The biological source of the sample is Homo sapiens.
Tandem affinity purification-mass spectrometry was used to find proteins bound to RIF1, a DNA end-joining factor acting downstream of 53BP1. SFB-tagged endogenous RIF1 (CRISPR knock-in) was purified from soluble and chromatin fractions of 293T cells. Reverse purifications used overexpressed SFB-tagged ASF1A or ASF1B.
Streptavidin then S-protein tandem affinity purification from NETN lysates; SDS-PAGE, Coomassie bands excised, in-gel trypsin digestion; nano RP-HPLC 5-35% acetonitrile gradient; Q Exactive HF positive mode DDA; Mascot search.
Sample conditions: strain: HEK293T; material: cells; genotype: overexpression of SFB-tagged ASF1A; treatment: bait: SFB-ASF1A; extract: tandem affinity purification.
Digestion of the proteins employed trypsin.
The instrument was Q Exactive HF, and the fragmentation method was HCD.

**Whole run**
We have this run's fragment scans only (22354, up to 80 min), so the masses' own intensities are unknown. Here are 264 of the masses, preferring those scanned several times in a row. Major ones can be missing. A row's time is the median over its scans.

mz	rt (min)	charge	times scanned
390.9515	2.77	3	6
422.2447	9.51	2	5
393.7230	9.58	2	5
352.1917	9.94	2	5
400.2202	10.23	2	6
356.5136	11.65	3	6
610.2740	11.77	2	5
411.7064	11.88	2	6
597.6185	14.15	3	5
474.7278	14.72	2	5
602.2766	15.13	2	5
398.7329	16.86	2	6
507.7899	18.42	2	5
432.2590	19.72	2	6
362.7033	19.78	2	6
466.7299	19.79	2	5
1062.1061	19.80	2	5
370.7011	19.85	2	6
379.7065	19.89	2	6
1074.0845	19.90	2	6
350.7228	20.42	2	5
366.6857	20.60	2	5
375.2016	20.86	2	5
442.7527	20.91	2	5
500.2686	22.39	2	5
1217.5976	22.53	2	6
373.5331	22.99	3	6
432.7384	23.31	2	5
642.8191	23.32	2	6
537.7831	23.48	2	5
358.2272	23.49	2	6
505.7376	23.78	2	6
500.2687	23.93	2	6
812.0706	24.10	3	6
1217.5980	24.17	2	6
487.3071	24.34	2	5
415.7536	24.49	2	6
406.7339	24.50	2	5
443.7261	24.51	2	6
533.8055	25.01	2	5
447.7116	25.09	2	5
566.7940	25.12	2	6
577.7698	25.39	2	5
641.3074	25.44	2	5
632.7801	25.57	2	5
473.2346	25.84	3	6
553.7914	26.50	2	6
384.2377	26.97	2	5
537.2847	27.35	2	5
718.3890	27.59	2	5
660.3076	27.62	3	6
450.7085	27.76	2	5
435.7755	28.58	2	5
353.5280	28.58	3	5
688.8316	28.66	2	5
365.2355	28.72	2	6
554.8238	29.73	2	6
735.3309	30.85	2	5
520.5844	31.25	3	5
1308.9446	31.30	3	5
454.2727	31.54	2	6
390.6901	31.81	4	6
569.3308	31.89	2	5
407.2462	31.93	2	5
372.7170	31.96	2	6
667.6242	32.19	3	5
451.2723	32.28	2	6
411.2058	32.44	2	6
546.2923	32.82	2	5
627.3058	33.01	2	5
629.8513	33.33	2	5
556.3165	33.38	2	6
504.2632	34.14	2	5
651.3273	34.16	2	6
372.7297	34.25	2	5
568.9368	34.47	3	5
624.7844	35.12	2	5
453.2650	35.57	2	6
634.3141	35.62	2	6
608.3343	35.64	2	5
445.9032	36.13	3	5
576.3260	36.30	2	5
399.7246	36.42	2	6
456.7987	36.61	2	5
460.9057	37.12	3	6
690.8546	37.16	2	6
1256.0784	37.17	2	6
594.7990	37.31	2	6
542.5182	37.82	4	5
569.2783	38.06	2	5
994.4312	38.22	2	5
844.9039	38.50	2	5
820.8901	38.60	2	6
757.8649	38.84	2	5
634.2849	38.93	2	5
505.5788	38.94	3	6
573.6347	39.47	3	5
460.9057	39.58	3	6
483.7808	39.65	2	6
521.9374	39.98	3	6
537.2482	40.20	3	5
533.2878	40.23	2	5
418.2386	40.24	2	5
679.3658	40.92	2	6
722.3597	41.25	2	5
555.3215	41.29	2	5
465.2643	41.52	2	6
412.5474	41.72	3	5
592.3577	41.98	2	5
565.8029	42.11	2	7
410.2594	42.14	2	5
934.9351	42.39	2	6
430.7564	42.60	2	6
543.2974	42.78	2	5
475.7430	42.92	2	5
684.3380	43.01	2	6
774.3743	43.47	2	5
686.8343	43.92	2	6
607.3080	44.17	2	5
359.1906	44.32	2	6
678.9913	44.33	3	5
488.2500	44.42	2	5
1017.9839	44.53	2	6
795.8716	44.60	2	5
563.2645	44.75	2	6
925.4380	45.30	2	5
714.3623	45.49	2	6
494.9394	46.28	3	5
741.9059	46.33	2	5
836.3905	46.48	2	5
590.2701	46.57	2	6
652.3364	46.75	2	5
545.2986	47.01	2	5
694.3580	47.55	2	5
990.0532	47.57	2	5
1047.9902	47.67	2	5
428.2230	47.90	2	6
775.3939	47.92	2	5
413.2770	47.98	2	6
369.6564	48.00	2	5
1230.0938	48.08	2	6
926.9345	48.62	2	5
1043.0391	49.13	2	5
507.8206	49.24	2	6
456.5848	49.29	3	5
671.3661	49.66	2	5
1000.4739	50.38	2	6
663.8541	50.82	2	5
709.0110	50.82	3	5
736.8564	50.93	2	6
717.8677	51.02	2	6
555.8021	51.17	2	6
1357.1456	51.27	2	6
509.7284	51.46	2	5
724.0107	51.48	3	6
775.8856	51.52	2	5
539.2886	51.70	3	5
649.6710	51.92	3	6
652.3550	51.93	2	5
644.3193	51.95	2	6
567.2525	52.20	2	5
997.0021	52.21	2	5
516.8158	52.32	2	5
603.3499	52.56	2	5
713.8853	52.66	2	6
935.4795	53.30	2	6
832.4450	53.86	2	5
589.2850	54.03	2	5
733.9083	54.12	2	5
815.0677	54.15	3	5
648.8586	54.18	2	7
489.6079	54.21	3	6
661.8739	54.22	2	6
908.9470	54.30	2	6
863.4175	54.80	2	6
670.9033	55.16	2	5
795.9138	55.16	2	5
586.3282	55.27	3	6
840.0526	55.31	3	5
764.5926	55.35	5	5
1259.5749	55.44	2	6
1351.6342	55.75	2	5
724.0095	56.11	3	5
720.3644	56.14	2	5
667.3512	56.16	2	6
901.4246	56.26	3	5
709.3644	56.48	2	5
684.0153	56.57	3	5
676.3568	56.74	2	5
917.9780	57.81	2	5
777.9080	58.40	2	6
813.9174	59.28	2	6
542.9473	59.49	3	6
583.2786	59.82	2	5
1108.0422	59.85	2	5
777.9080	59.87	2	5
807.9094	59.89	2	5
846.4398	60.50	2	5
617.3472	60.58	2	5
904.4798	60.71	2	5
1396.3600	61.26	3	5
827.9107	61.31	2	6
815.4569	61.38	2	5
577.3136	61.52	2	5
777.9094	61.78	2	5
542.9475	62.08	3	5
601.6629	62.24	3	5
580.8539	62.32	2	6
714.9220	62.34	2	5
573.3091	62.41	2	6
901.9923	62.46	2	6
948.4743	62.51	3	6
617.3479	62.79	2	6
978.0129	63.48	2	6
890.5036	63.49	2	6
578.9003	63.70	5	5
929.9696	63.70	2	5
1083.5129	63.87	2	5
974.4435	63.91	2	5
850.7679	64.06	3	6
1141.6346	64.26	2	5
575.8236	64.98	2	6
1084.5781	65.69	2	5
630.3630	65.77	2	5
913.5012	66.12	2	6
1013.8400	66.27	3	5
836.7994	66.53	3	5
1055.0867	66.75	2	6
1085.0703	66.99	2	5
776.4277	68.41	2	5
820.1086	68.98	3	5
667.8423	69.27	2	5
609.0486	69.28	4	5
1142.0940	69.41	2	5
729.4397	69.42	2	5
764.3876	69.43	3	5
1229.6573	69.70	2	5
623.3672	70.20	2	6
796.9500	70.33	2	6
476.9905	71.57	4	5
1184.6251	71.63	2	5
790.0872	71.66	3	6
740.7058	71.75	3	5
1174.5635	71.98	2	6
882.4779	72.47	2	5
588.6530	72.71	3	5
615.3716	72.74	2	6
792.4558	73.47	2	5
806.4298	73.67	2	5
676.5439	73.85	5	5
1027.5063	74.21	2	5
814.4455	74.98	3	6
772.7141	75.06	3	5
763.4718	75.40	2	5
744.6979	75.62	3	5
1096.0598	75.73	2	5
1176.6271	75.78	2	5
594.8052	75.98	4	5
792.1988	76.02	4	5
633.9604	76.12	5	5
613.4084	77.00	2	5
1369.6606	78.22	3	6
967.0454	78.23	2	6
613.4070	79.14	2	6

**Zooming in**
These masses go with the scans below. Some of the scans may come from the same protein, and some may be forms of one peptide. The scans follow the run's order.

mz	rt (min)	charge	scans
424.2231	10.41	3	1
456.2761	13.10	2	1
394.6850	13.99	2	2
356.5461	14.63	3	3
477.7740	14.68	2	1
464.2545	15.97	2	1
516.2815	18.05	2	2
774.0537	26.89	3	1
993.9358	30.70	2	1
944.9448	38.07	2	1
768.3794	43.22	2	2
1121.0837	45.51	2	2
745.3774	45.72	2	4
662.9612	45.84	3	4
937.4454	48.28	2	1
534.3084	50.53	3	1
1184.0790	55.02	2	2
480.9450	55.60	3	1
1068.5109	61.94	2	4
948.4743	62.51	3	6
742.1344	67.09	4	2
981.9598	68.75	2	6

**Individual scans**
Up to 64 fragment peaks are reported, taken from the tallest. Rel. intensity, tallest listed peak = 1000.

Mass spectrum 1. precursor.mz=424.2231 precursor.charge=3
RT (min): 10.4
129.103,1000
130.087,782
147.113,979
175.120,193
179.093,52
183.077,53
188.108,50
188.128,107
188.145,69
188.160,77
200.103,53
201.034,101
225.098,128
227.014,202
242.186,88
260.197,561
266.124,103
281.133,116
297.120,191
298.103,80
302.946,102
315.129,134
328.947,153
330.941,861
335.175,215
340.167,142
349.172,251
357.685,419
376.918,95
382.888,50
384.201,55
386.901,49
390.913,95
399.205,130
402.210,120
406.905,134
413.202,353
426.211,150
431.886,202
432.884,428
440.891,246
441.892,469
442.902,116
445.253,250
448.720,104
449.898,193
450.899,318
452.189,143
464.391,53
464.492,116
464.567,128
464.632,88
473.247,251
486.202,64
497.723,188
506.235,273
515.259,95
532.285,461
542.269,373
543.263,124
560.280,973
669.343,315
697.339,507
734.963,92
Shortlist:
* RSASASHQADIK: very high
Source protein: Delta(14)-sterol reductase LBR (LBR, Q14739)
Matched peaks:
129.103,1000 = y1-H2O
130.087,782 = y1-NH3
147.113,979 = y1
175.120,193 = ?
179.093,52 = ?
183.077,53 = ?
188.108,50 = ?
188.128,107 = ?
188.145,69 = ?
188.160,77 = ?
200.103,53 = ?
201.034,101 = ?
225.098,128 = ?
227.014,202 = ?
242.186,88 = y2-H2O
260.197,561 = y2
266.124,103 = ?
281.133,116 = ?
297.120,191 = ?
298.103,80 = ?
302.946,102 = ?
315.129,134 = QAD internal
328.947,153 = ?
330.941,861 = ?
335.175,215 = ?
340.167,142 = b7-H2O^2
349.172,251 = b7^2
357.685,419 = ?
376.918,95 = ?
382.888,50 = ?
384.201,55 = b4-H2O
386.901,49 = ?
390.913,95 = ?
399.205,130 = ?
402.210,120 = b4
406.905,134 = ?
413.202,353 = b8^2
426.211,150 = ?
431.886,202 = ?
432.884,428 = ?
440.891,246 = ?
441.892,469 = ?
442.902,116 = ?
445.253,250 = a5
448.720,104 = b9^2
449.898,193 = ?
450.899,318 = ?
452.189,143 = HQAD internal
464.391,53 = ?
464.492,116 = ?
464.567,128 = ?
464.632,88 = ?
473.247,251 = b5
486.202,64 = ?
497.723,188 = b10-NH3^2
506.235,273 = b10^2
515.259,95 = ?
532.285,461 = a6
542.269,373 = b6-H2O
543.263,124 = ?
560.280,973 = b6
669.343,315 = a7
697.339,507 = b7
734.963,92 = ?

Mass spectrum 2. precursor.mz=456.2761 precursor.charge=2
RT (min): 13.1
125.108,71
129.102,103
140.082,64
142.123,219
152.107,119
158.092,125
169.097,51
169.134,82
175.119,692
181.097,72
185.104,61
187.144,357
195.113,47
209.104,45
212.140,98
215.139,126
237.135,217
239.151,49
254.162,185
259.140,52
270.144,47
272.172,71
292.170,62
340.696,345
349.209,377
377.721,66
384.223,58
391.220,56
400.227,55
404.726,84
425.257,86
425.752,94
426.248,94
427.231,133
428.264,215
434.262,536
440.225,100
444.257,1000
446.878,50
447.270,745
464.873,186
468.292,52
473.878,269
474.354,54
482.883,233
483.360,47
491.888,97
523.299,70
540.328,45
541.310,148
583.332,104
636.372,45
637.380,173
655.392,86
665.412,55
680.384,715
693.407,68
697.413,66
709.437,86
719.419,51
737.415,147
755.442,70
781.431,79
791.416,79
Shortlist:
* LTPRPATR: high
Source protein: Nuclear pore complex protein Nup98-Nup96 (NUP98, P52948)
Matched peaks:
125.108,71 = ?
129.102,103 = ?
140.082,64 = ?
142.123,219 = ?
152.107,119 = ?
158.092,125 = y1-NH3
169.097,51 = PA internal
169.134,82 = ?
175.119,692 = y1
181.097,72 = ?
185.104,61 = ?
187.144,357 = a2
195.113,47 = ?
209.104,45 = ?
212.140,98 = ?
215.139,126 = b2
237.135,217 = ?
239.151,49 = ?
254.162,185 = PR internal
259.140,52 = y2-NH3
270.144,47 = PAT internal
272.172,71 = ?
292.170,62 = y5-NH3^2
340.696,345 = y6-NH3^2
349.209,377 = y6^2
377.721,66 = ?
384.223,58 = ?
391.220,56 = y7-NH3^2
400.227,55 = ?
404.726,84 = ?
425.257,86 = ?
425.752,94 = ?
426.248,94 = y4-H2O
427.231,133 = y4-NH3
428.264,215 = ?
434.262,536 = ?
440.225,100 = ?
444.257,1000 = y4
446.878,50 = ?
447.270,745 = parent-H2O^2
464.873,186 = ?
468.292,52 = b4
473.878,269 = ?
474.354,54 = ?
482.883,233 = ?
483.360,47 = ?
491.888,97 = ?
523.299,70 = PRPAT internal
540.328,45 = ?
541.310,148 = ?
583.332,104 = y5-NH3
636.372,45 = ?
637.380,173 = ?
655.392,86 = ?
665.412,55 = ?
680.384,715 = y6-NH3
693.407,68 = ?
697.413,66 = y6
709.437,86 = ?
719.419,51 = b7-H2O
737.415,147 = ?
755.442,70 = ?
781.431,79 = y7-NH3
791.416,79 = ?

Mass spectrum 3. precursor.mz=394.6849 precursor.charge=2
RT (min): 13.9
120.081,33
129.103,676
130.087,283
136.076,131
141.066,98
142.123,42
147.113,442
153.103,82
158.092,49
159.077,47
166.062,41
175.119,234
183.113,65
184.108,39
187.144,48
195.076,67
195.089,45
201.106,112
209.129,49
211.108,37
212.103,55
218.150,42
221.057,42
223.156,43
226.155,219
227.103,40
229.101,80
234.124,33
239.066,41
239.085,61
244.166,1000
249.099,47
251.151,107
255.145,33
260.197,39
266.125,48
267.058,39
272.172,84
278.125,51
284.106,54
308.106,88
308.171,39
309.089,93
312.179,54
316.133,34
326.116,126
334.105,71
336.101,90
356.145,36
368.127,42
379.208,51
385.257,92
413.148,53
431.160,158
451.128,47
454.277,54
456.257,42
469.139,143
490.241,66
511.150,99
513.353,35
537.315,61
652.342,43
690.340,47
Shortlist:
* NPMSDPK: high
Source protein: Nuclear pore complex protein Nup98-Nup96 (NUP98, P52948)
Matched peaks:
120.081,33 = ?
129.103,676 = y1-H2O
130.087,283 = y1-NH3
136.076,131 = ?
141.066,98 = ?
142.123,42 = ?
147.113,442 = y1
153.103,82 = ?
158.092,49 = ?
159.077,47 = ?
166.062,41 = ?
175.119,234 = ?
183.113,65 = ?
184.108,39 = a2
187.144,48 = ?
195.076,67 = b2-NH3
195.089,45 = ?
201.106,112 = ?
209.129,49 = ?
211.108,37 = ?
212.103,55 = b2
218.150,42 = ?
221.057,42 = ?
223.156,43 = ?
226.155,219 = y2-H2O
227.103,40 = ?
229.101,80 = ?
234.124,33 = ?
239.066,41 = ?
239.085,61 = ?
244.166,1000 = y2
249.099,47 = ?
251.151,107 = ?
255.145,33 = ?
260.197,39 = ?
266.125,48 = ?
267.058,39 = ?
272.172,84 = ?
278.125,51 = ?
284.106,54 = ?
308.106,88 = ?
308.171,39 = ?
309.089,93 = ?
312.179,54 = ?
316.133,34 = PMS internal
326.116,126 = b3-NH3
334.105,71 = MSD internal
336.101,90 = ?
356.145,36 = ?
368.127,42 = ?
379.208,51 = ?
385.257,92 = ?
413.148,53 = b4-NH3
431.160,158 = PMSD internal
451.128,47 = ?
454.277,54 = ?
456.257,42 = ?
469.139,143 = ?
490.241,66 = ?
511.150,99 = ?
513.353,35 = ?
537.315,61 = ?
652.342,43 = ?
690.340,47 = ?

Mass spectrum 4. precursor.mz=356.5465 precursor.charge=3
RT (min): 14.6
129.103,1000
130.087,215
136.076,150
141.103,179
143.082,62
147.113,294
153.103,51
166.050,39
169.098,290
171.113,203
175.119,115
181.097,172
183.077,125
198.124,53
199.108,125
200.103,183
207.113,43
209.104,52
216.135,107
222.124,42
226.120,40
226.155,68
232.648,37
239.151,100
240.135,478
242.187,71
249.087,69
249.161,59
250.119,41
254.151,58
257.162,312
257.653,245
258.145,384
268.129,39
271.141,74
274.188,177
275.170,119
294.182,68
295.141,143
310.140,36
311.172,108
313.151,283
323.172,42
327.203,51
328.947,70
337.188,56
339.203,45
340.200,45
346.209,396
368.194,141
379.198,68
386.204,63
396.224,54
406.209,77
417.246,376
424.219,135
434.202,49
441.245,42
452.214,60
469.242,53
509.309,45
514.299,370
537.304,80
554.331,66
Shortlist:
* LKPTNPAAQK: very high
Source protein: Nuclear pore complex protein Nup98-Nup96 (NUP98, P52948)
Matched peaks:
129.103,1000 = y1-H2O
130.087,215 = y1-NH3
136.076,150 = ?
141.103,179 = ?
143.082,62 = ?
147.113,294 = y1
153.103,51 = ?
166.050,39 = ?
169.098,290 = ?
171.113,203 = ?
175.119,115 = ?
181.097,172 = ?
183.077,125 = ?
198.124,53 = ?
199.108,125 = ?
200.103,183 = ?
207.113,43 = ?
209.104,52 = ?
216.135,107 = ?
222.124,42 = ?
226.120,40 = ?
226.155,68 = ?
232.648,37 = ?
239.151,100 = ?
240.135,478 = PAA internal
242.187,71 = b2
249.087,69 = ?
249.161,59 = ?
250.119,41 = ?
254.151,58 = ?
257.162,312 = y2-H2O
257.653,245 = y5^2
258.145,384 = y2-NH3
268.129,39 = ?
271.141,74 = AAQ internal
274.188,177 = ?
275.170,119 = y2
294.182,68 = ?
295.141,143 = PTN-H2O internal
310.140,36 = ?
311.172,108 = ?
313.151,283 = PTN internal
323.172,42 = ?
327.203,51 = KPT internal
328.947,70 = ?
337.188,56 = ?
339.203,45 = ?
340.200,45 = ?
346.209,396 = y3
368.194,141 = PAAQ internal
379.198,68 = ?
386.204,63 = ?
396.224,54 = ?
406.209,77 = ?
417.246,376 = y4
424.219,135 = ?
434.202,49 = ?
441.245,42 = KPTN internal
452.214,60 = ?
469.242,53 = ?
509.309,45 = ?
514.299,370 = y5
537.304,80 = b5-NH3
554.331,66 = b5

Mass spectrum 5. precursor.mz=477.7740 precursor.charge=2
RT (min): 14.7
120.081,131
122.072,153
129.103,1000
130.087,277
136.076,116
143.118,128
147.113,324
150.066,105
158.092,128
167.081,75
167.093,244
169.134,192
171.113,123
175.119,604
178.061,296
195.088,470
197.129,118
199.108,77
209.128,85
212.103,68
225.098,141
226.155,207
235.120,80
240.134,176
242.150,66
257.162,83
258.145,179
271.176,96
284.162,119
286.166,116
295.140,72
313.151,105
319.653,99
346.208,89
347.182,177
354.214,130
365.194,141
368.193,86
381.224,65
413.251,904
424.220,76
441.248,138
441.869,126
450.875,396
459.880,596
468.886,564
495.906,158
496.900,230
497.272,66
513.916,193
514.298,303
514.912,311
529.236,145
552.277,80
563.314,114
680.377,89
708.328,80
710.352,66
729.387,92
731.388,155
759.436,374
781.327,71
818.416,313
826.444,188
Compared with scan 4, this peptide measures about 113.08 Da lighter. Shared peaks include that scan's y1, y3 and y5. Shifted by that mass: scan 4's b5 to 441.248 (b4 here).
Shortlist:
* KPTNPAAQK: very high
Source protein: Nuclear pore complex protein Nup98-Nup96 (NUP98, P52948)
Matched peaks:
120.081,131 = ?
122.072,153 = ?
129.103,1000 = y1-H2O
130.087,277 = y1-NH3
136.076,116 = ?
143.118,128 = ?
147.113,324 = y1
150.066,105 = ?
158.092,128 = ?
167.081,75 = ?
167.093,244 = ?
169.134,192 = ?
171.113,123 = ?
175.119,604 = ?
178.061,296 = ?
195.088,470 = ?
197.129,118 = ?
199.108,77 = ?
209.128,85 = y4^2
212.103,68 = ?
225.098,141 = ?
226.155,207 = b2
235.120,80 = ?
240.134,176 = ?
242.150,66 = ?
257.162,83 = y2-H2O
258.145,179 = y2-NH3
271.176,96 = ?
284.162,119 = ?
286.166,116 = ?
295.140,72 = ?
313.151,105 = ?
319.653,99 = ?
346.208,89 = y3
347.182,177 = ?
354.214,130 = ?
365.194,141 = y7^2
368.193,86 = ?
381.224,65 = ?
413.251,904 = a4
424.220,76 = b4-NH3
441.248,138 = b4
441.869,126 = ?
450.875,396 = ?
459.880,596 = ?
468.886,564 = ?
495.906,158 = ?
496.900,230 = ?
497.272,66 = y5-NH3
513.916,193 = ?
514.298,303 = y5
514.912,311 = ?
529.236,145 = ?
552.277,80 = ?
563.314,114 = ?
680.377,89 = b7
708.328,80 = ?
710.352,66 = ?
729.387,92 = y7
731.388,155 = ?
759.436,374 = ?
781.327,71 = ?
818.416,313 = ?
826.444,188 = y8

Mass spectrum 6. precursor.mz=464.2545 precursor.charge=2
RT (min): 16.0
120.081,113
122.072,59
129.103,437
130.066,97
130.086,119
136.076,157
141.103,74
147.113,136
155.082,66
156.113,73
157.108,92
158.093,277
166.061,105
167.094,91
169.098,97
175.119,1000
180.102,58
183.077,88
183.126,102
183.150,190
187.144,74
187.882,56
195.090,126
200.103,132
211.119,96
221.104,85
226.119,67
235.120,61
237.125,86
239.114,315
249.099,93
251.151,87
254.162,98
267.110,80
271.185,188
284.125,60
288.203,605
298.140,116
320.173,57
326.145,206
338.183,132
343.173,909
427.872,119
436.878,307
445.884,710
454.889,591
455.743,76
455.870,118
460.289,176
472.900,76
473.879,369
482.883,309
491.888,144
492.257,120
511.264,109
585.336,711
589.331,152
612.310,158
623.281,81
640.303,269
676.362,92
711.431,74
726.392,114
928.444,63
Shortlist:
* RADPAELR: very high
Source protein: Electrogenic aspartate/glutamate antiporter SLC25A13, mitochondrial (SLC25A13, Q9UJS0)
Matched peaks:
120.081,113 = ?
122.072,59 = ?
129.103,437 = ?
130.066,97 = ?
130.086,119 = ?
136.076,157 = ?
141.103,74 = ?
147.113,136 = ?
155.082,66 = ?
156.113,73 = ?
157.108,92 = y1-H2O
158.093,277 = y1-NH3
166.061,105 = ?
167.094,91 = ?
169.098,97 = ?
175.119,1000 = y1
180.102,58 = ?
183.077,88 = ?
183.126,102 = ?
183.150,190 = ?
187.144,74 = ?
187.882,56 = ?
195.090,126 = ?
200.103,132 = ?
211.119,96 = b2-NH3
221.104,85 = ?
226.119,67 = ?
235.120,61 = ?
237.125,86 = ?
239.114,315 = ?
249.099,93 = ?
251.151,87 = ?
254.162,98 = ?
267.110,80 = ?
271.185,188 = ?
284.125,60 = ADP internal
288.203,605 = y2
298.140,116 = PAE internal
320.173,57 = ?
326.145,206 = b3-NH3
338.183,132 = ?
343.173,909 = b3
427.872,119 = ?
436.878,307 = ?
445.884,710 = ?
454.889,591 = ?
455.743,76 = parent-NH3^2
455.870,118 = ?
460.289,176 = ?
472.900,76 = ?
473.879,369 = ?
482.883,309 = ?
491.888,144 = ?
492.257,120 = ?
511.264,109 = b5
585.336,711 = y5
589.331,152 = ?
612.310,158 = a6
623.281,81 = b6-NH3
640.303,269 = b6
676.362,92 = ?
711.431,74 = ?
726.392,114 = ?
928.444,63 = ?

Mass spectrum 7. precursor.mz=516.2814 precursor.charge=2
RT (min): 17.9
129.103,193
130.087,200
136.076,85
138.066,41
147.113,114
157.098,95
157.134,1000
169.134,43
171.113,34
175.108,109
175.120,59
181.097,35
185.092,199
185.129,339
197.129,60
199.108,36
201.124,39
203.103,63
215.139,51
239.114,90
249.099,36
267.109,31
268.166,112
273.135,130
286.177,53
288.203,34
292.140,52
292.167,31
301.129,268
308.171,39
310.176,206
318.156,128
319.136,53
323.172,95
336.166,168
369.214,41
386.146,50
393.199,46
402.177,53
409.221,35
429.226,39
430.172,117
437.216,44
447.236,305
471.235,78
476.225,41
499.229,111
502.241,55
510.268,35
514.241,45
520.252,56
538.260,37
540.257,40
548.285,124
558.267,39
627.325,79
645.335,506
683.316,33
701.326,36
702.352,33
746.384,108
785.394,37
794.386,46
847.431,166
Shortlist:
* ALTTPTHYK: very high
Source protein: Nuclear pore complex protein Nup98-Nup96 (NUP98, P52948)
Matched peaks:
129.103,193 = y1-H2O
130.087,200 = y1-NH3
136.076,85 = Y immonium
138.066,41 = ?
147.113,114 = y1
157.098,95 = ?
157.134,1000 = a2
169.134,43 = ?
171.113,34 = TP-CO internal
175.108,109 = TT-CO internal
175.120,59 = ?
181.097,35 = TP-H2O internal
185.092,199 = TT-H2O internal
185.129,339 = b2
197.129,60 = LT-H2O internal
199.108,36 = TP internal
201.124,39 = ?
203.103,63 = TT internal
215.139,51 = LT internal
239.114,90 = TH internal
249.099,36 = ?
267.109,31 = ?
268.166,112 = b3-H2O
273.135,130 = HY-CO internal
286.177,53 = b3
288.203,34 = ?
292.140,52 = ?
292.167,31 = y2-H2O
301.129,268 = HY internal
308.171,39 = ?
310.176,206 = y2
318.156,128 = PTH-H2O internal
319.136,53 = ?
323.172,95 = y5^2
336.166,168 = PTH internal
369.214,41 = b4-H2O
386.146,50 = ?
393.199,46 = ?
402.177,53 = THY internal
409.221,35 = ?
429.226,39 = y3-H2O
430.172,117 = ?
437.216,44 = TPTH internal
447.236,305 = y3
471.235,78 = ?
476.225,41 = ?
499.229,111 = PTHY internal
502.241,55 = ?
510.268,35 = ?
514.241,45 = ?
520.252,56 = ?
538.260,37 = ?
540.257,40 = ?
548.285,124 = y4
558.267,39 = ?
627.325,79 = y5-H2O
645.335,506 = y5
683.316,33 = ?
701.326,36 = ?
702.352,33 = ?
746.384,108 = y6
785.394,37 = ?
794.386,46 = ?
847.431,166 = y7

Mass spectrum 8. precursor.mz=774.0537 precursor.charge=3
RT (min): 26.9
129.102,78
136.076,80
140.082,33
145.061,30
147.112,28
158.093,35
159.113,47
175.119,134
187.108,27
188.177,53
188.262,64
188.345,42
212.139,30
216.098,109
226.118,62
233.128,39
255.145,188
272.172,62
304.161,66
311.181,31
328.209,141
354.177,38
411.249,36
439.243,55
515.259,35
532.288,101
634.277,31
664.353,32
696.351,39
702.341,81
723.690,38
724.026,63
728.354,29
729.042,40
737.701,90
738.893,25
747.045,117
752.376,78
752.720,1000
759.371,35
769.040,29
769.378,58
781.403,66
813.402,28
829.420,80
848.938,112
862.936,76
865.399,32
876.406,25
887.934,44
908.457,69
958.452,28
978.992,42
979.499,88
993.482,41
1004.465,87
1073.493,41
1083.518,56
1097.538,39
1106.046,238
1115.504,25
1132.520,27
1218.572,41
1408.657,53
Shortlist: no confident match

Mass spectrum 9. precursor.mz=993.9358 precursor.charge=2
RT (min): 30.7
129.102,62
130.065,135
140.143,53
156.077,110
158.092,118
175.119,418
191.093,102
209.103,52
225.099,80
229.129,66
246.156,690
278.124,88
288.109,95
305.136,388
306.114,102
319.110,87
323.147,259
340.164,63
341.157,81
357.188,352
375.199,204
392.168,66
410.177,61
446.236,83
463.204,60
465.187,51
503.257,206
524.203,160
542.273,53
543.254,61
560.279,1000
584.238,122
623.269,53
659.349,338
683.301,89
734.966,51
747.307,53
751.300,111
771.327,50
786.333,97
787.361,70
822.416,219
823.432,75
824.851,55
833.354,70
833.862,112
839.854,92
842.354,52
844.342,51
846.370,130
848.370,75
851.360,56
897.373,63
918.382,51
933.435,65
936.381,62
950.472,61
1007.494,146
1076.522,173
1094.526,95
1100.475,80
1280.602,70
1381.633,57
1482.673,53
Shortlist: no peptide assigned

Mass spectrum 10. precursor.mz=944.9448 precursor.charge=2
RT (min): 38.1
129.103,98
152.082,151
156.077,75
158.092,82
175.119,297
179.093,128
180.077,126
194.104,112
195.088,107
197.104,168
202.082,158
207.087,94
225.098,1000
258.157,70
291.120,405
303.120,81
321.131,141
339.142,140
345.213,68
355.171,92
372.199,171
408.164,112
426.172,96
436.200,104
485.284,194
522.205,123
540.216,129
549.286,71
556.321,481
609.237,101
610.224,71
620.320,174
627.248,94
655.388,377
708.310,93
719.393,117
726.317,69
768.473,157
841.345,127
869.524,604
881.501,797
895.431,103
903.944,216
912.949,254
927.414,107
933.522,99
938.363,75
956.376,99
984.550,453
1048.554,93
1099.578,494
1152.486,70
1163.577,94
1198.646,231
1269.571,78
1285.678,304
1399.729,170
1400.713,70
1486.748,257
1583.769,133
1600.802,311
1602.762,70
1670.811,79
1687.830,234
Shortlist:
* HSNSNSVDDTIVALNM[Oxidation]R: very high
Source protein: Nuclear pore complex protein Nup98-Nup96 (NUP98, P52948)
Matched peaks:
129.103,98 = ?
152.082,151 = ?
156.077,75 = ?
158.092,82 = y1-NH3
175.119,297 = y1
179.093,128 = ?
180.077,126 = ?
194.104,112 = ?
195.088,107 = ?
197.104,168 = a2
202.082,158 = ?
207.087,94 = b2-H2O
225.098,1000 = b2
258.157,70 = y2-CH4SO
291.120,405 = ?
303.120,81 = ?
321.131,141 = b3-H2O
339.142,140 = b3
345.213,68 = ?
355.171,92 = ?
372.199,171 = y3-CH4SO
408.164,112 = b4-H2O
426.172,96 = b4
436.200,104 = y3
485.284,194 = y4-CH4SO
522.205,123 = b5-H2O
540.216,129 = b5
549.286,71 = y4
556.321,481 = y5-CH4SO
609.237,101 = b6-H2O
610.224,71 = b6-NH3
620.320,174 = y5
627.248,94 = b6
655.388,377 = y6-CH4SO
708.310,93 = b7-H2O
719.393,117 = y6
726.317,69 = b7
768.473,157 = y7-CH4SO
841.345,127 = b8
869.524,604 = y8-CH4SO
881.501,797 = ?
895.431,103 = ?
903.944,216 = ?
912.949,254 = parent-CH4SO^2
927.414,107 = ?
933.522,99 = y8
938.363,75 = b9-H2O
956.376,99 = b9
984.550,453 = y9-CH4SO
1048.554,93 = y9
1099.578,494 = y10-CH4SO
1152.486,70 = b11-H2O
1163.577,94 = y10
1198.646,231 = y11-CH4SO
1269.571,78 = b12
1285.678,304 = y12-CH4SO
1399.729,170 = y13-CH4SO
1400.713,70 = ?
1486.748,257 = y14-CH4SO
1583.769,133 = ?
1600.802,311 = y15-CH4SO
1602.762,70 = ?
1670.811,79 = ?
1687.830,234 = y16-CH4SO

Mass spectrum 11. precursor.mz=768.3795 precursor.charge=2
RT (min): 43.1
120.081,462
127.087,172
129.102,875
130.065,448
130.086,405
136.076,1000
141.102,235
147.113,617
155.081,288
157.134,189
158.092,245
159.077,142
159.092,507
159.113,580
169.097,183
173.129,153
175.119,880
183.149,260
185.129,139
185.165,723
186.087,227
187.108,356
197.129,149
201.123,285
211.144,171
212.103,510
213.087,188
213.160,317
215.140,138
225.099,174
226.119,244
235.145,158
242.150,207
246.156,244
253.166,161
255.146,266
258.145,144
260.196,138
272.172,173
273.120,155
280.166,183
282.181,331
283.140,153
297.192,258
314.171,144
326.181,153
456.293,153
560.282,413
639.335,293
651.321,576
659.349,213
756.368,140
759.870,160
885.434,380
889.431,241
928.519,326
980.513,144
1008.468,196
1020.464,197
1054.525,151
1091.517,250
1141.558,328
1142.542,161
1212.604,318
Shortlist:
* EELRLEDYQANR: moderate
Source protein: Nuclear pore complex protein Nup98-Nup96 (NUP98, P52948), if the peptide is right
Matched peaks:
120.081,462 = ?
127.087,172 = ?
129.102,875 = ?
130.065,448 = ?
130.086,405 = ?
136.076,1000 = Y immonium
141.102,235 = ?
147.113,617 = ?
155.081,288 = ?
157.134,189 = ?
158.092,245 = y1-NH3
159.077,142 = ?
159.092,507 = ?
159.113,580 = ?
169.097,183 = ?
173.129,153 = ?
175.119,880 = y1
183.149,260 = ?
185.129,139 = ?
185.165,723 = ?
186.087,227 = ?
187.108,356 = ?
197.129,149 = ?
201.123,285 = ?
211.144,171 = ?
212.103,510 = ?
213.087,188 = ?
213.160,317 = ?
215.140,138 = ?
225.099,174 = ?
226.119,244 = ?
235.145,158 = ?
242.150,207 = ?
246.156,244 = ?
253.166,161 = ?
255.146,266 = ?
258.145,144 = ?
260.196,138 = ?
272.172,173 = ?
273.120,155 = ?
280.166,183 = ?
282.181,331 = ?
283.140,153 = ?
297.192,258 = ?
314.171,144 = ?
326.181,153 = ?
456.293,153 = ?
560.282,413 = ?
639.335,293 = y10^2
651.321,576 = y5
659.349,213 = ?
756.368,140 = ?
759.870,160 = parent-NH3^2
885.434,380 = b7
889.431,241 = ?
928.519,326 = ?
980.513,144 = ?
1008.468,196 = y8
1020.464,197 = ?
1054.525,151 = ?
1091.517,250 = ?
1141.558,328 = ?
1142.542,161 = ?
1212.604,318 = ?

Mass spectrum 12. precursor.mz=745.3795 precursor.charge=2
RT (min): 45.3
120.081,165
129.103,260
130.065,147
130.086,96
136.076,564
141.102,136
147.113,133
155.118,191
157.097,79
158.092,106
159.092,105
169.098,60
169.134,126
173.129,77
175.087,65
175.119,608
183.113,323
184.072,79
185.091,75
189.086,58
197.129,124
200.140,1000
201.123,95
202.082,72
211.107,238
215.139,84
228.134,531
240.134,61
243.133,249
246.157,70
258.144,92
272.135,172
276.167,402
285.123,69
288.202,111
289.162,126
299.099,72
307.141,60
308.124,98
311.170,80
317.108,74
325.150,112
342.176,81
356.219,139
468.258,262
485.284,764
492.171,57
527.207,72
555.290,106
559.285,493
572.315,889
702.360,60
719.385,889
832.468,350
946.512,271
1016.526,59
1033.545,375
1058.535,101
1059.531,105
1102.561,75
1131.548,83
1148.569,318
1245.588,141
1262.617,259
Shortlist:
* NLNN[Deamidated]SNLFSPVNR: very high
Source protein: Nuclear pore complex protein Nup98-Nup96 (NUP98, P52948)
Matched peaks:
120.081,165 = F immonium
129.103,260 = ?
130.065,147 = ?
130.086,96 = ?
136.076,564 = ?
141.102,136 = ?
147.113,133 = ?
155.118,191 = ?
157.097,79 = SP-CO internal
158.092,106 = y1-NH3
159.092,105 = ?
169.098,60 = ?
169.134,126 = PV-CO internal
173.129,77 = ?
175.087,65 = ?
175.119,608 = y1
183.113,323 = ?
184.072,79 = SN-H2O internal
185.091,75 = SP internal
189.086,58 = ?
197.129,124 = PV internal
200.140,1000 = a2
201.123,95 = ?
202.082,72 = SN internal
211.107,238 = b2-NH3
215.139,84 = ?
228.134,531 = b2
240.134,61 = ?
243.133,249 = ?
246.157,70 = ?
258.144,92 = ?
272.135,172 = y2-NH3
276.167,402 = ?
285.123,69 = ?
288.202,111 = ?
289.162,126 = y2
299.099,72 = NN[Deamidated]S-H2O internal
307.141,60 = ?
308.124,98 = ?
311.170,80 = PVN internal
317.108,74 = NN[Deamidated]S internal
325.150,112 = b3-NH3
342.176,81 = b3
356.219,139 = ?
468.258,262 = y4-NH3
485.284,764 = y4
492.171,57 = ?
527.207,72 = b5-NH3
555.290,106 = y5-NH3
559.285,493 = ?
572.315,889 = y5
702.360,60 = y6-NH3
719.385,889 = y6
832.468,350 = y7
946.512,271 = y8
1016.526,59 = y9-NH3
1033.545,375 = y9
1058.535,101 = ?
1059.531,105 = ?
1102.561,75 = ?
1131.548,83 = y10-NH3
1148.569,318 = y10
1245.588,141 = y11-NH3
1262.617,259 = y11

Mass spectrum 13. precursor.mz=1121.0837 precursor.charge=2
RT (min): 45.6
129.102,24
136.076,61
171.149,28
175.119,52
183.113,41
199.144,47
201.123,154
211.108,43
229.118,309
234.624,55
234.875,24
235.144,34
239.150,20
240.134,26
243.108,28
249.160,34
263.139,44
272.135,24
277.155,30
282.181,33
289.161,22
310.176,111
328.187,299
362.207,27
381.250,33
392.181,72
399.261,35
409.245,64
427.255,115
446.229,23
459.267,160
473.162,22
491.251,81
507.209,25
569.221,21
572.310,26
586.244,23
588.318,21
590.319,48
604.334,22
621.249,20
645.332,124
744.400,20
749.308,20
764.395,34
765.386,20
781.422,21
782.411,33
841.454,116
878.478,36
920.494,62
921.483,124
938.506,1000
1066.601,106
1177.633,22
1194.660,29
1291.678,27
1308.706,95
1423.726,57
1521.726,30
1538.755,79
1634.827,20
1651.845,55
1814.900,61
Shortlist:
* EVVVYLDDNQKPPVGEGLNR: very high
Source protein: Nuclear pore complex protein Nup98-Nup96 (NUP98, P52948)
Matched peaks:
129.102,24 = ?
136.076,61 = Y immonium
171.149,28 = VV-CO internal
175.119,52 = y1
183.113,41 = ?
199.144,47 = VV internal
201.123,154 = a2
211.108,43 = b2-H2O
229.118,309 = b2
234.624,55 = ?
234.875,24 = ?
235.144,34 = VY-CO internal
239.150,20 = ?
240.134,26 = ?
243.108,28 = NQ internal
249.160,34 = YL-CO internal
263.139,44 = VY internal
272.135,24 = y2-NH3
277.155,30 = YL internal
282.181,33 = ?
289.161,22 = y2
310.176,111 = b3-H2O
328.187,299 = b3
362.207,27 = VVY internal
381.250,33 = ?
392.181,72 = YLD internal
399.261,35 = a4
409.245,64 = b4-H2O
427.255,115 = b4
446.229,23 = ?
459.267,160 = y4
473.162,22 = DDNQ internal
491.251,81 = VYLD internal
507.209,25 = YLDD internal
569.221,21 = ?
572.310,26 = b5-H2O
586.244,23 = ?
588.318,21 = ?
590.319,48 = b5
604.334,22 = ?
621.249,20 = ?
645.332,124 = y6
744.400,20 = y7
749.308,20 = ?
764.395,34 = ?
765.386,20 = ?
781.422,21 = ?
782.411,33 = ?
841.454,116 = y8
878.478,36 = ?
920.494,62 = y9-H2O
921.483,124 = y9-NH3
938.506,1000 = y9
1066.601,106 = y10
1177.633,22 = y11-NH3
1194.660,29 = y11
1291.678,27 = y12-NH3
1308.706,95 = y12
1423.726,57 = y13
1521.726,30 = y14-NH3
1538.755,79 = y14
1634.827,20 = y15-NH3
1651.845,55 = y15
1814.900,61 = y16

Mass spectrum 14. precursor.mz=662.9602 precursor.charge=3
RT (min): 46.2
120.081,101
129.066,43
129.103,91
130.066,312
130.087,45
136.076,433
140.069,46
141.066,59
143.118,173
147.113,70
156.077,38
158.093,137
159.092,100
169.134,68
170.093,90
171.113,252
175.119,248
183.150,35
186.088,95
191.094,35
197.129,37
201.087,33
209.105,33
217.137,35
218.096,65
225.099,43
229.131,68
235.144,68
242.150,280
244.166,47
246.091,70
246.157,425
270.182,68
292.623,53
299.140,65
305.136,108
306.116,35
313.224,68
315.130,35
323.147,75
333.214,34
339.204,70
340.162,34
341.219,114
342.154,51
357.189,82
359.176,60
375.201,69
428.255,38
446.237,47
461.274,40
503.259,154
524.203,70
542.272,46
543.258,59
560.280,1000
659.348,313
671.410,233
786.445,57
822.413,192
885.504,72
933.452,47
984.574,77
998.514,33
Shortlist: unidentified

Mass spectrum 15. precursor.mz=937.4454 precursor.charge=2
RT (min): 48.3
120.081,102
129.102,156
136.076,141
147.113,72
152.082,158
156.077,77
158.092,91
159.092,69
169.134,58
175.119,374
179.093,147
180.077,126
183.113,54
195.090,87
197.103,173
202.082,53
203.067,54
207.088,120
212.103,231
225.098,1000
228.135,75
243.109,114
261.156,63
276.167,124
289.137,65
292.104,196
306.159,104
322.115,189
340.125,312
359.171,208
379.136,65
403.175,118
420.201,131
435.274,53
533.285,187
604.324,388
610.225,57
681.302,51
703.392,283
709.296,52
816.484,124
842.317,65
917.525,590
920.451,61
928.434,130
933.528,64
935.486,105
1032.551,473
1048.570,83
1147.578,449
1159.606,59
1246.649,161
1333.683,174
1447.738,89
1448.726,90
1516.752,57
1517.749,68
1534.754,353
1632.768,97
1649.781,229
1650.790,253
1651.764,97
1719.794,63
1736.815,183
Shortlist:
* HSN[Deamidated]SNSVDDTIVALNMR: very high
Source protein: Nuclear pore complex protein Nup98-Nup96 (NUP98, P52948)
Matched peaks:
120.081,102 = ?
129.102,156 = ?
136.076,141 = ?
147.113,72 = ?
152.082,158 = ?
156.077,77 = ?
158.092,91 = y1-NH3
159.092,69 = ?
169.134,58 = ?
175.119,374 = y1
179.093,147 = ?
180.077,126 = ?
183.113,54 = ?
195.090,87 = ?
197.103,173 = a2
202.082,53 = SN internal
203.067,54 = SN[Deamidated] internal
207.088,120 = b2-H2O
212.103,231 = ?
225.098,1000 = b2
228.135,75 = LN internal
243.109,114 = ?
261.156,63 = ?
276.167,124 = ?
289.137,65 = ?
292.104,196 = ?
306.159,104 = y2
322.115,189 = b3-H2O
340.125,312 = b3
359.171,208 = ?
379.136,65 = ?
403.175,118 = y3-NH3
420.201,131 = y3
435.274,53 = ?
533.285,187 = y4
604.324,388 = y5
610.225,57 = b6-H2O
681.302,51 = ?
703.392,283 = y6
709.296,52 = b7-H2O
816.484,124 = y7
842.317,65 = ?
917.525,590 = y8
920.451,61 = ?
928.434,130 = parent-H2O^2
933.528,64 = ?
935.486,105 = ?
1032.551,473 = y9
1048.570,83 = ?
1147.578,449 = y10
1159.606,59 = ?
1246.649,161 = y11
1333.683,174 = y12
1447.738,89 = ?
1448.726,90 = ?
1516.752,57 = y14-H2O
1517.749,68 = y14-H2O isotope
1534.754,353 = y14
1632.768,97 = y15-NH3
1649.781,229 = y15
1650.790,253 = y15 isotope
1651.764,97 = ?
1719.794,63 = y16-NH3
1736.815,183 = y16

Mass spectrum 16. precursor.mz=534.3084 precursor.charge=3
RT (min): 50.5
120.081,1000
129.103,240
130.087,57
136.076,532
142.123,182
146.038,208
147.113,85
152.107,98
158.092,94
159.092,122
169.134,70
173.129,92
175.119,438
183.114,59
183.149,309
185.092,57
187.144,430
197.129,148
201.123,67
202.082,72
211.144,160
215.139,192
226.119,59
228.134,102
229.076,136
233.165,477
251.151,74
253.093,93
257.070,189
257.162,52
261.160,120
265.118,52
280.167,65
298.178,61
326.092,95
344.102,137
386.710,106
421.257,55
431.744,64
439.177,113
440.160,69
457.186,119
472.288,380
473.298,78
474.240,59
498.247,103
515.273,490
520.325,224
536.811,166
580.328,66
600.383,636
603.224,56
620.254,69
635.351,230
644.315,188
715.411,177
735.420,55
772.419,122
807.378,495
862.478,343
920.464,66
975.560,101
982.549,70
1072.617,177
Shortlist:
* LTLNSPIFDKPLSR: very high
Source protein: Cyclin-dependent kinase 16 (CDK16, Q00536)
Matched peaks:
120.081,1000 = F immonium
129.103,240 = ?
130.087,57 = ?
136.076,532 = ?
142.123,182 = ?
146.038,208 = ?
147.113,85 = ?
152.107,98 = ?
158.092,94 = y1-NH3
159.092,122 = ?
169.134,70 = ?
173.129,92 = LS-CO internal
175.119,438 = y1
183.114,59 = LS-H2O internal
183.149,309 = PI-CO internal
185.092,57 = SP internal
187.144,430 = a2
197.129,148 = b2-H2O
201.123,67 = LS internal
202.082,72 = NS internal
211.144,160 = PI internal
215.139,192 = b2
226.119,59 = ?
228.134,102 = y4-NH3^2
229.076,136 = ?
233.165,477 = IF-CO internal
251.151,74 = ?
253.093,93 = ?
257.070,189 = ?
257.162,52 = ?
261.160,120 = IF internal
265.118,52 = ?
280.167,65 = SPI-H2O internal
298.178,61 = SPI internal
326.092,95 = ?
344.102,137 = ?
386.710,106 = ?
421.257,55 = ?
431.744,64 = y7^2
439.177,113 = ?
440.160,69 = ?
457.186,119 = ?
472.288,380 = y4
473.298,78 = ?
474.240,59 = ?
498.247,103 = ?
515.273,490 = ?
520.325,224 = ?
536.811,166 = y9^2
580.328,66 = y10^2
600.383,636 = y5
603.224,56 = ?
620.254,69 = ?
635.351,230 = ?
644.315,188 = ?
715.411,177 = y6
735.420,55 = ?
772.419,122 = ?
807.378,495 = ?
862.478,343 = y7
920.464,66 = ?
975.560,101 = y8
982.549,70 = ?
1072.617,177 = y9

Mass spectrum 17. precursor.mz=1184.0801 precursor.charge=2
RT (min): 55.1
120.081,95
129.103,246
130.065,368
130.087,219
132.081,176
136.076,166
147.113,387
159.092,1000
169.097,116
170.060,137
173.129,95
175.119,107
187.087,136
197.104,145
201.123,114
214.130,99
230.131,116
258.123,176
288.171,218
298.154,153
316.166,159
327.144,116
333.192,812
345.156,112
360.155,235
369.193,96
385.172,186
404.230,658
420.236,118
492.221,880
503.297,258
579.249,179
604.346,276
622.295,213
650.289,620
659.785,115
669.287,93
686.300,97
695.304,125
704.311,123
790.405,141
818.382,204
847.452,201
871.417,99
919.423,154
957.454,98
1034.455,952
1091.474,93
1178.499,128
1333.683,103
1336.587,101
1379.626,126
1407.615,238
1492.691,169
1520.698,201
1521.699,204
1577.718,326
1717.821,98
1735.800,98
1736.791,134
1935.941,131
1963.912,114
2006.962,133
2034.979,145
Shortlist:
* GRYDSAPATDGSGTALGWTVAWK: very high
Source protein: Streptavidin (P22629, Streptomyces avidinii), a common contaminant
Matched peaks:
120.081,95 = ?
129.103,246 = y1-H2O
130.065,368 = ?
130.087,219 = y1-NH3
132.081,176 = ?
136.076,166 = Y immonium
147.113,387 = y1
159.092,1000 = W immonium
169.097,116 = AP internal
170.060,137 = ?
173.129,95 = TV-CO internal
175.119,107 = ?
187.087,136 = ?
197.104,145 = b2-NH3
201.123,114 = TV internal
214.130,99 = b2
230.131,116 = AW-CO internal
258.123,176 = AW internal
288.171,218 = ?
298.154,153 = ?
316.166,159 = y2-NH3
327.144,116 = GWT-H2O internal
333.192,812 = y2
345.156,112 = GWT internal
360.155,235 = ?
369.193,96 = ?
385.172,186 = PATD internal
404.230,658 = y3
420.236,118 = ?
492.221,880 = b4
503.297,258 = y4
579.249,179 = b5
604.346,276 = y5
622.295,213 = a6
650.289,620 = b6
659.785,115 = b14-H2O^2
669.287,93 = ?
686.300,97 = ?
695.304,125 = b15-H2O^2
704.311,123 = b15^2
790.405,141 = ?
818.382,204 = b8
847.452,201 = y7
871.417,99 = ?
919.423,154 = b9
957.454,98 = ?
1034.455,952 = b10
1091.474,93 = b11
1178.499,128 = b12
1333.683,103 = y13
1336.587,101 = b14
1379.626,126 = a15
1407.615,238 = b15
1492.691,169 = ?
1520.698,201 = b16
1521.699,204 = b16 isotope
1577.718,326 = b17
1717.821,98 = ?
1735.800,98 = ?
1736.791,134 = ?
1935.941,131 = ?
1963.912,114 = b20
2006.962,133 = ?
2034.979,145 = ?

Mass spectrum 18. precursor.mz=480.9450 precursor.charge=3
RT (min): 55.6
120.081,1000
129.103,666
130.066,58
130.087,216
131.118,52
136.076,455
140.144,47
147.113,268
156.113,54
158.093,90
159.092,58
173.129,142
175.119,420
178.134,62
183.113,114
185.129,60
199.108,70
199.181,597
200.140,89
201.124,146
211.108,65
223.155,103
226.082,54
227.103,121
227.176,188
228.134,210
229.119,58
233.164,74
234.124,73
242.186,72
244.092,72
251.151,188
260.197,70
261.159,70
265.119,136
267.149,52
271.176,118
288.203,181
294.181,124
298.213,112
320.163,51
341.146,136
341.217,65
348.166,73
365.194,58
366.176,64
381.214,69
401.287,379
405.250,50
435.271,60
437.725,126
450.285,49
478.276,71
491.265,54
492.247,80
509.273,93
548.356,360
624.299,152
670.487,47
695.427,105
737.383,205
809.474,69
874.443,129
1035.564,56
Shortlist:
* LLLNLHLDQSFK: very high
Source protein: Glutamine and serine-rich protein 1 (QSER1, Q2KHR3)
Matched peaks:
120.081,1000 = F immonium
129.103,666 = y1-H2O
130.066,58 = ?
130.087,216 = y1-NH3
131.118,52 = ?
136.076,455 = ?
140.144,47 = ?
147.113,268 = y1
156.113,54 = ?
158.093,90 = ?
159.092,58 = ?
173.129,142 = ?
175.119,420 = ?
178.134,62 = ?
183.113,114 = ?
185.129,60 = ?
199.108,70 = ?
199.181,597 = a2
200.140,89 = ?
201.124,146 = ?
211.108,65 = ?
223.155,103 = ?
226.082,54 = ?
227.103,121 = ?
227.176,188 = b2
228.134,210 = ?
229.119,58 = ?
233.164,74 = ?
234.124,73 = ?
242.186,72 = ?
244.092,72 = ?
251.151,188 = ?
260.197,70 = ?
261.159,70 = ?
265.119,136 = ?
267.149,52 = ?
271.176,118 = ?
288.203,181 = ?
294.181,124 = y2
298.213,112 = ?
320.163,51 = ?
341.146,136 = ?
341.217,65 = LLN internal
348.166,73 = ?
365.194,58 = NLH internal
366.176,64 = HLD internal
381.214,69 = y3
401.287,379 = ?
405.250,50 = ?
435.271,60 = ?
437.725,126 = y7^2
450.285,49 = ?
478.276,71 = LNLH internal
491.265,54 = y4-H2O
492.247,80 = y4-NH3
509.273,93 = y4
548.356,360 = ?
624.299,152 = y5
670.487,47 = ?
695.427,105 = ?
737.383,205 = y6
809.474,69 = ?
874.443,129 = y7
1035.564,56 = ?
Probably mixed in: IKYPENFFLLR, charge 3, m/z 480.61; its peaks: y1 (175.119); b2 (242.186); y2 (288.203); y3 (401.287); b3 (405.250); y4 (548.356); y5 (695.427); y8 (1035.564)

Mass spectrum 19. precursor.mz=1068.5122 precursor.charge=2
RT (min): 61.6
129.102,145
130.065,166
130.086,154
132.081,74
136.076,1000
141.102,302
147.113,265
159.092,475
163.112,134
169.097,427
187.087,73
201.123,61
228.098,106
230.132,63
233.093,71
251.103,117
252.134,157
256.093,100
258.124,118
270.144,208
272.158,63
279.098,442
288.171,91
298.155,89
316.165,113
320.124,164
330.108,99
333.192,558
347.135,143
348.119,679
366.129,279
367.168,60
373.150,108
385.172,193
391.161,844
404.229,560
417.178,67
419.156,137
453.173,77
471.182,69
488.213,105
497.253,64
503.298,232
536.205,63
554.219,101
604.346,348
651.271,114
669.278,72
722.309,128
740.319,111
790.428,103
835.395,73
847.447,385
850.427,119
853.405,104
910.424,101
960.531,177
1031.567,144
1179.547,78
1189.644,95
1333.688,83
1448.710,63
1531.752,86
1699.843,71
Against scan 17, the neutral mass is about 231.14 Da lighter. Recurring here: scan 17's y1, y2, y3, y4, y5, y7 and y13.
Shortlist:
* YDSAPAT[Dehydrated]DGSGTALGWTVAWK: moderate
* YDSAPATD[Dehydrated]GSGTALGWTVAWK: very low
Source protein: Streptavidin (P22629, Streptomyces avidinii), a common contaminant
Matched peaks under the best match:
129.102,145 = y1-H2O
130.065,166 = ?
130.086,154 = y1-NH3
132.081,74 = ?
136.076,1000 = Y immonium
141.102,302 = AP-CO internal
147.113,265 = y1
159.092,475 = W immonium
163.112,134 = ?
169.097,427 = AP internal
187.087,73 = ?
201.123,61 = TV internal
228.098,106 = ?
230.132,63 = ?
233.093,71 = ?
251.103,117 = a2
252.134,157 = PAT[Dehydrated] internal
256.093,100 = T[Dehydrated]DG internal
258.124,118 = AW internal
270.144,208 = ?
272.158,63 = TVA internal
279.098,442 = b2
288.171,91 = ?
298.155,89 = ?
316.165,113 = y2-NH3
320.124,164 = ?
330.108,99 = ?
333.192,558 = y2
347.135,143 = ?
348.119,679 = b3-H2O
366.129,279 = b3
367.168,60 = ?
373.150,108 = ?
385.172,193 = ?
391.161,844 = ?
404.229,560 = y3
417.178,67 = ?
419.156,137 = b4-H2O
453.173,77 = ?
471.182,69 = ?
488.213,105 = ?
497.253,64 = ?
503.298,232 = y4
536.205,63 = ?
554.219,101 = ?
604.346,348 = y5
651.271,114 = ?
669.278,72 = ?
722.309,128 = ?
740.319,111 = ?
790.428,103 = y6
835.395,73 = ?
847.447,385 = y7
850.427,119 = y17^2
853.405,104 = ?
910.424,101 = ?
960.531,177 = y8
1031.567,144 = y9
1179.547,78 = ?
1189.644,95 = y11
1333.688,83 = y13
1448.710,63 = y14
1531.752,86 = y15
1699.843,71 = y17

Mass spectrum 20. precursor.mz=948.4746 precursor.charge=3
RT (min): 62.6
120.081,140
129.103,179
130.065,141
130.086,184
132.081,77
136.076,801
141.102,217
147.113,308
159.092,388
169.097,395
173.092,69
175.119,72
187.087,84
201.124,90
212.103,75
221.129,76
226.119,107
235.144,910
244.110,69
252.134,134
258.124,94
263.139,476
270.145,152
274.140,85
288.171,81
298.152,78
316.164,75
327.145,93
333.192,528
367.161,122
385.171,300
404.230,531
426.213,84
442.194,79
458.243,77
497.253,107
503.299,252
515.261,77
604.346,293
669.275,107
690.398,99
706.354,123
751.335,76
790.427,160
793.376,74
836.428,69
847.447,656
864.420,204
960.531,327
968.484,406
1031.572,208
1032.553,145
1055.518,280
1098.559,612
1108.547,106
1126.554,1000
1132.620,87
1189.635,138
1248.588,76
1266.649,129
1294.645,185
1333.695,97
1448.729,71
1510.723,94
Compared with scan 17, the neutral mass is about 476.26 Da heavier. Shared peaks include scan 17's y1, y2, y3, y4, y5, y7 and y13. Moved by the same mass: that scan's b2 to 690.398 (b6 here), b4 to 968.484 (b8 here), b5 to 1055.518 (b9 here), b6 to 1126.554 (b10 here), b8 to 1294.645 (b12 here).
Shortlist:
* YVLTGRYDSAPATDGSGTALGWTVAWK: very high
Source protein: Streptavidin (P22629, Streptomyces avidinii), a common contaminant
Matched peaks:
120.081,140 = ?
129.103,179 = y1-H2O
130.065,141 = ?
130.086,184 = y1-NH3
132.081,77 = ?
136.076,801 = Y immonium
141.102,217 = AP-CO internal
147.113,308 = y1
159.092,388 = W immonium
169.097,395 = AP internal
173.092,69 = AT internal
175.119,72 = ?
187.087,84 = ?
201.124,90 = TV internal
212.103,75 = ?
221.129,76 = ?
226.119,107 = ?
235.144,910 = a2
244.110,69 = GW internal
252.134,134 = PAT-H2O internal
258.124,94 = AW internal
263.139,476 = b2
270.145,152 = PAT internal
274.140,85 = ?
288.171,81 = ?
298.152,78 = ?
316.164,75 = y2-NH3
327.145,93 = ?
333.192,528 = y2
367.161,122 = ?
385.171,300 = PATD internal
404.230,531 = y3
426.213,84 = ?
442.194,79 = PATDG internal
458.243,77 = LGWT internal
497.253,107 = ?
503.299,252 = y4
515.261,77 = ?
604.346,293 = y5
669.275,107 = ?
690.398,99 = b6
706.354,123 = ?
751.335,76 = ?
790.427,160 = y6
793.376,74 = ?
836.428,69 = b7-NH3
847.447,656 = y7
864.420,204 = ?
960.531,327 = y8
968.484,406 = b8
1031.572,208 = y9
1032.553,145 = ?
1055.518,280 = b9
1098.559,612 = a10
1108.547,106 = b10-H2O
1126.554,1000 = b10
1132.620,87 = y10
1189.635,138 = y11
1248.588,76 = ?
1266.649,129 = a12
1294.645,185 = b12
1333.695,97 = y13
1448.729,71 = y14
1510.723,94 = b14

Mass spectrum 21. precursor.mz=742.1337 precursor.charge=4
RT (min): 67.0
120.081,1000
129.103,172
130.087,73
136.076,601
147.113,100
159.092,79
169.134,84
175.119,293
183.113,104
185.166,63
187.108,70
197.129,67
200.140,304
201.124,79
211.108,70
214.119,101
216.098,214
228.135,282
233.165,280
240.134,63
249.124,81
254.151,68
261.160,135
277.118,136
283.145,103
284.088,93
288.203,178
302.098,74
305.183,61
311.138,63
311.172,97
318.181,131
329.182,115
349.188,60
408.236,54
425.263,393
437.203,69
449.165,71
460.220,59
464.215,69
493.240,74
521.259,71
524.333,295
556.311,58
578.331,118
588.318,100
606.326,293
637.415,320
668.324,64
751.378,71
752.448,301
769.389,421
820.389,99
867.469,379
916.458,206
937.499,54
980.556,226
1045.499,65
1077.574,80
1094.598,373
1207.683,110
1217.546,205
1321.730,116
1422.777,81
Shortlist:
* KGYGSIYFEGDVNLTNLNLDDIVHIR: very high
Source protein: Nuclear pore complex protein Nup98-Nup96 (NUP98, P52948)
Matched peaks:
120.081,1000 = F immonium
129.103,172 = ?
130.087,73 = ?
136.076,601 = Y immonium
147.113,100 = ?
159.092,79 = ?
169.134,84 = ?
175.119,293 = y1
183.113,104 = SI-H2O internal
185.166,63 = ?
187.108,70 = ?
197.129,67 = ?
200.140,304 = NL-CO internal
201.124,79 = SI internal
211.108,70 = ?
214.119,101 = VN internal
216.098,214 = TN internal
228.135,282 = NL internal
233.165,280 = ?
240.134,63 = ?
249.124,81 = FE-CO internal
254.151,68 = ?
261.160,135 = ?
277.118,136 = FE internal
283.145,103 = YF-CO internal
284.088,93 = EGD-H2O internal
288.203,178 = y2
302.098,74 = EGD internal
305.183,61 = ?
311.138,63 = YF internal
311.172,97 = NLT-H2O internal
318.181,131 = ?
329.182,115 = NLT internal
349.188,60 = b3
408.236,54 = y3-NH3
425.263,393 = y3
437.203,69 = ?
449.165,71 = FEGD internal
460.220,59 = ?
464.215,69 = ?
493.240,74 = b5
521.259,71 = ?
524.333,295 = y4
556.311,58 = ?
578.331,118 = a6
588.318,100 = b6-H2O
606.326,293 = b6
637.415,320 = y5
668.324,64 = ?
751.378,71 = b7-H2O
752.448,301 = y6
769.389,421 = b7
820.389,99 = ?
867.469,379 = y7
916.458,206 = b8
937.499,54 = ?
980.556,226 = y8
1045.499,65 = b9
1077.574,80 = y9-NH3
1094.598,373 = y9
1207.683,110 = y10
1217.546,205 = b11
1321.730,116 = y11
1422.777,81 = y12

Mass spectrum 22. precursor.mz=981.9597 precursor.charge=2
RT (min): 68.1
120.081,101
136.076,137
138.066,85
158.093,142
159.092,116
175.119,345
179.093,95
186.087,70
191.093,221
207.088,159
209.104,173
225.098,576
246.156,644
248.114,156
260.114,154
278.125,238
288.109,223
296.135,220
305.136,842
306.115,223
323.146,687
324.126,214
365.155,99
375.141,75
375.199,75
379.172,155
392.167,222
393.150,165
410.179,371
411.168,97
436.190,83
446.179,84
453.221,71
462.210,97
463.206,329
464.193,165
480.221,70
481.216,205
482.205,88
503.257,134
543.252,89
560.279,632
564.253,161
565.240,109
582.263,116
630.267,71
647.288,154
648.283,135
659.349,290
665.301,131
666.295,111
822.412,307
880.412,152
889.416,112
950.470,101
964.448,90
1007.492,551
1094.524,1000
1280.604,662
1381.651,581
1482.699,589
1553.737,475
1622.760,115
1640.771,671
Shortlist:
* NAHSATTWSGQYVGGAEAR: very high
Source protein: Streptavidin (P22629, Streptomyces avidinii), a common contaminant
Matched peaks:
120.081,101 = ?
136.076,137 = Y immonium
138.066,85 = ?
158.093,142 = a2
159.092,116 = W immonium
175.119,345 = y1
179.093,95 = ?
186.087,70 = b2
191.093,221 = ?
207.088,159 = HS-H2O internal
209.104,173 = AH internal
225.098,576 = HS internal
246.156,644 = y2
248.114,156 = ?
260.114,154 = ?
278.125,238 = AHS-H2O internal
288.109,223 = ?
296.135,220 = AHS internal
305.136,842 = b3-H2O
306.115,223 = ?
323.146,687 = b3
324.126,214 = ?
365.155,99 = ?
375.141,75 = ?
375.199,75 = y3
379.172,155 = ?
392.167,222 = b4-H2O
393.150,165 = b4-NH3
410.179,371 = b4
411.168,97 = ?
436.190,83 = ?
446.179,84 = ?
453.221,71 = a5
462.210,97 = ?
463.206,329 = b5-H2O
464.193,165 = b5-NH3
480.221,70 = ?
481.216,205 = b5
482.205,88 = ?
503.257,134 = y5
543.252,89 = y6-NH3
560.279,632 = y6
564.253,161 = b6-H2O
565.240,109 = b6-NH3
582.263,116 = b6
630.267,71 = ?
647.288,154 = ?
648.283,135 = ?
659.349,290 = y7
665.301,131 = b7-H2O
666.295,111 = ?
822.412,307 = y8
880.412,152 = y17-H2O^2
889.416,112 = y17^2
950.470,101 = y9
964.448,90 = ?
1007.492,551 = y10
1094.524,1000 = y11
1280.604,662 = y12
1381.651,581 = y13
1482.699,589 = y14
1553.737,475 = y15
1622.760,115 = y16-H2O
1640.771,671 = y16

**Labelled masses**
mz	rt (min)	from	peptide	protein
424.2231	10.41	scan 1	RSASASHQADIK	LBR
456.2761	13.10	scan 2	LTPRPATR	NUP98
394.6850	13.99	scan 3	NPMSDPK	NUP98
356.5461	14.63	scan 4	LKPTNPAAQK	NUP98
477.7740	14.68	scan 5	KPTNPAAQK	NUP98
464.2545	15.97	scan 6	RADPAELR	SLC25A13
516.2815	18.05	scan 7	ALTTPTHYK	NUP98
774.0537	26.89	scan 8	unlabelled	-
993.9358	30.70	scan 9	unlabelled	-
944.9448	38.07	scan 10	HSNSNSVDDTIVALNM[Oxidation]R	NUP98
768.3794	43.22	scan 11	EELRLEDYQANR (uncertain)	NUP98, if the peptide is right
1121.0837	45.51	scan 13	EVVVYLDDNQKPPVGEGLNR	NUP98
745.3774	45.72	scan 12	NLNN[Deamidated]SNLFSPVNR	NUP98
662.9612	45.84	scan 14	unlabelled	-
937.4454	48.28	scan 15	HSN[Deamidated]SNSVDDTIVALNMR	NUP98
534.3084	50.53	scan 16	LTLNSPIFDKPLSR	CDK16
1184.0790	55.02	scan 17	GRYDSAPATDGSGTALGWTVAWK	Streptavidin (P22629) of Streptomyces avidinii, a contaminant
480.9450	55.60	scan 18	LLLNLHLDQSFK	QSER1
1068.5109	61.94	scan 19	YDSAPAT[Dehydrated]DGSGTALGWTVAWK (site uncertain)	Streptavidin (P22629) of Streptomyces avidinii, a contaminant
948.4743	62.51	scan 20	YVLTGRYDSAPATDGSGTALGWTVAWK	Streptavidin (P22629) of Streptomyces avidinii, a contaminant
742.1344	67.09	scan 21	KGYGSIYFEGDVNLTNLNLDDIVHIR	NUP98
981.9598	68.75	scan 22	NAHSATTWSGQYVGGAEAR	Streptavidin (P22629) of Streptomyces avidinii, a contaminant

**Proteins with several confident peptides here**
- Scans 2, 3, 4, 5, 7, 10, 12, 13, 15 and 21: 9 peptides of Nuclear pore complex protein Nup98-Nup96 (NUP98, P52948). These scans cover residues 521-527, 533-559, 604-616, 678-694, 770-795 and 798-817 of its 1817 residues. Scan 11 may belong here too.
- Scans 17, 19, 20 and 22: 4 peptides of Streptavidin (P22629, Streptomyces avidinii), a common contaminant. These scans cover residues 78-104 and 109-127 of its 183 residues.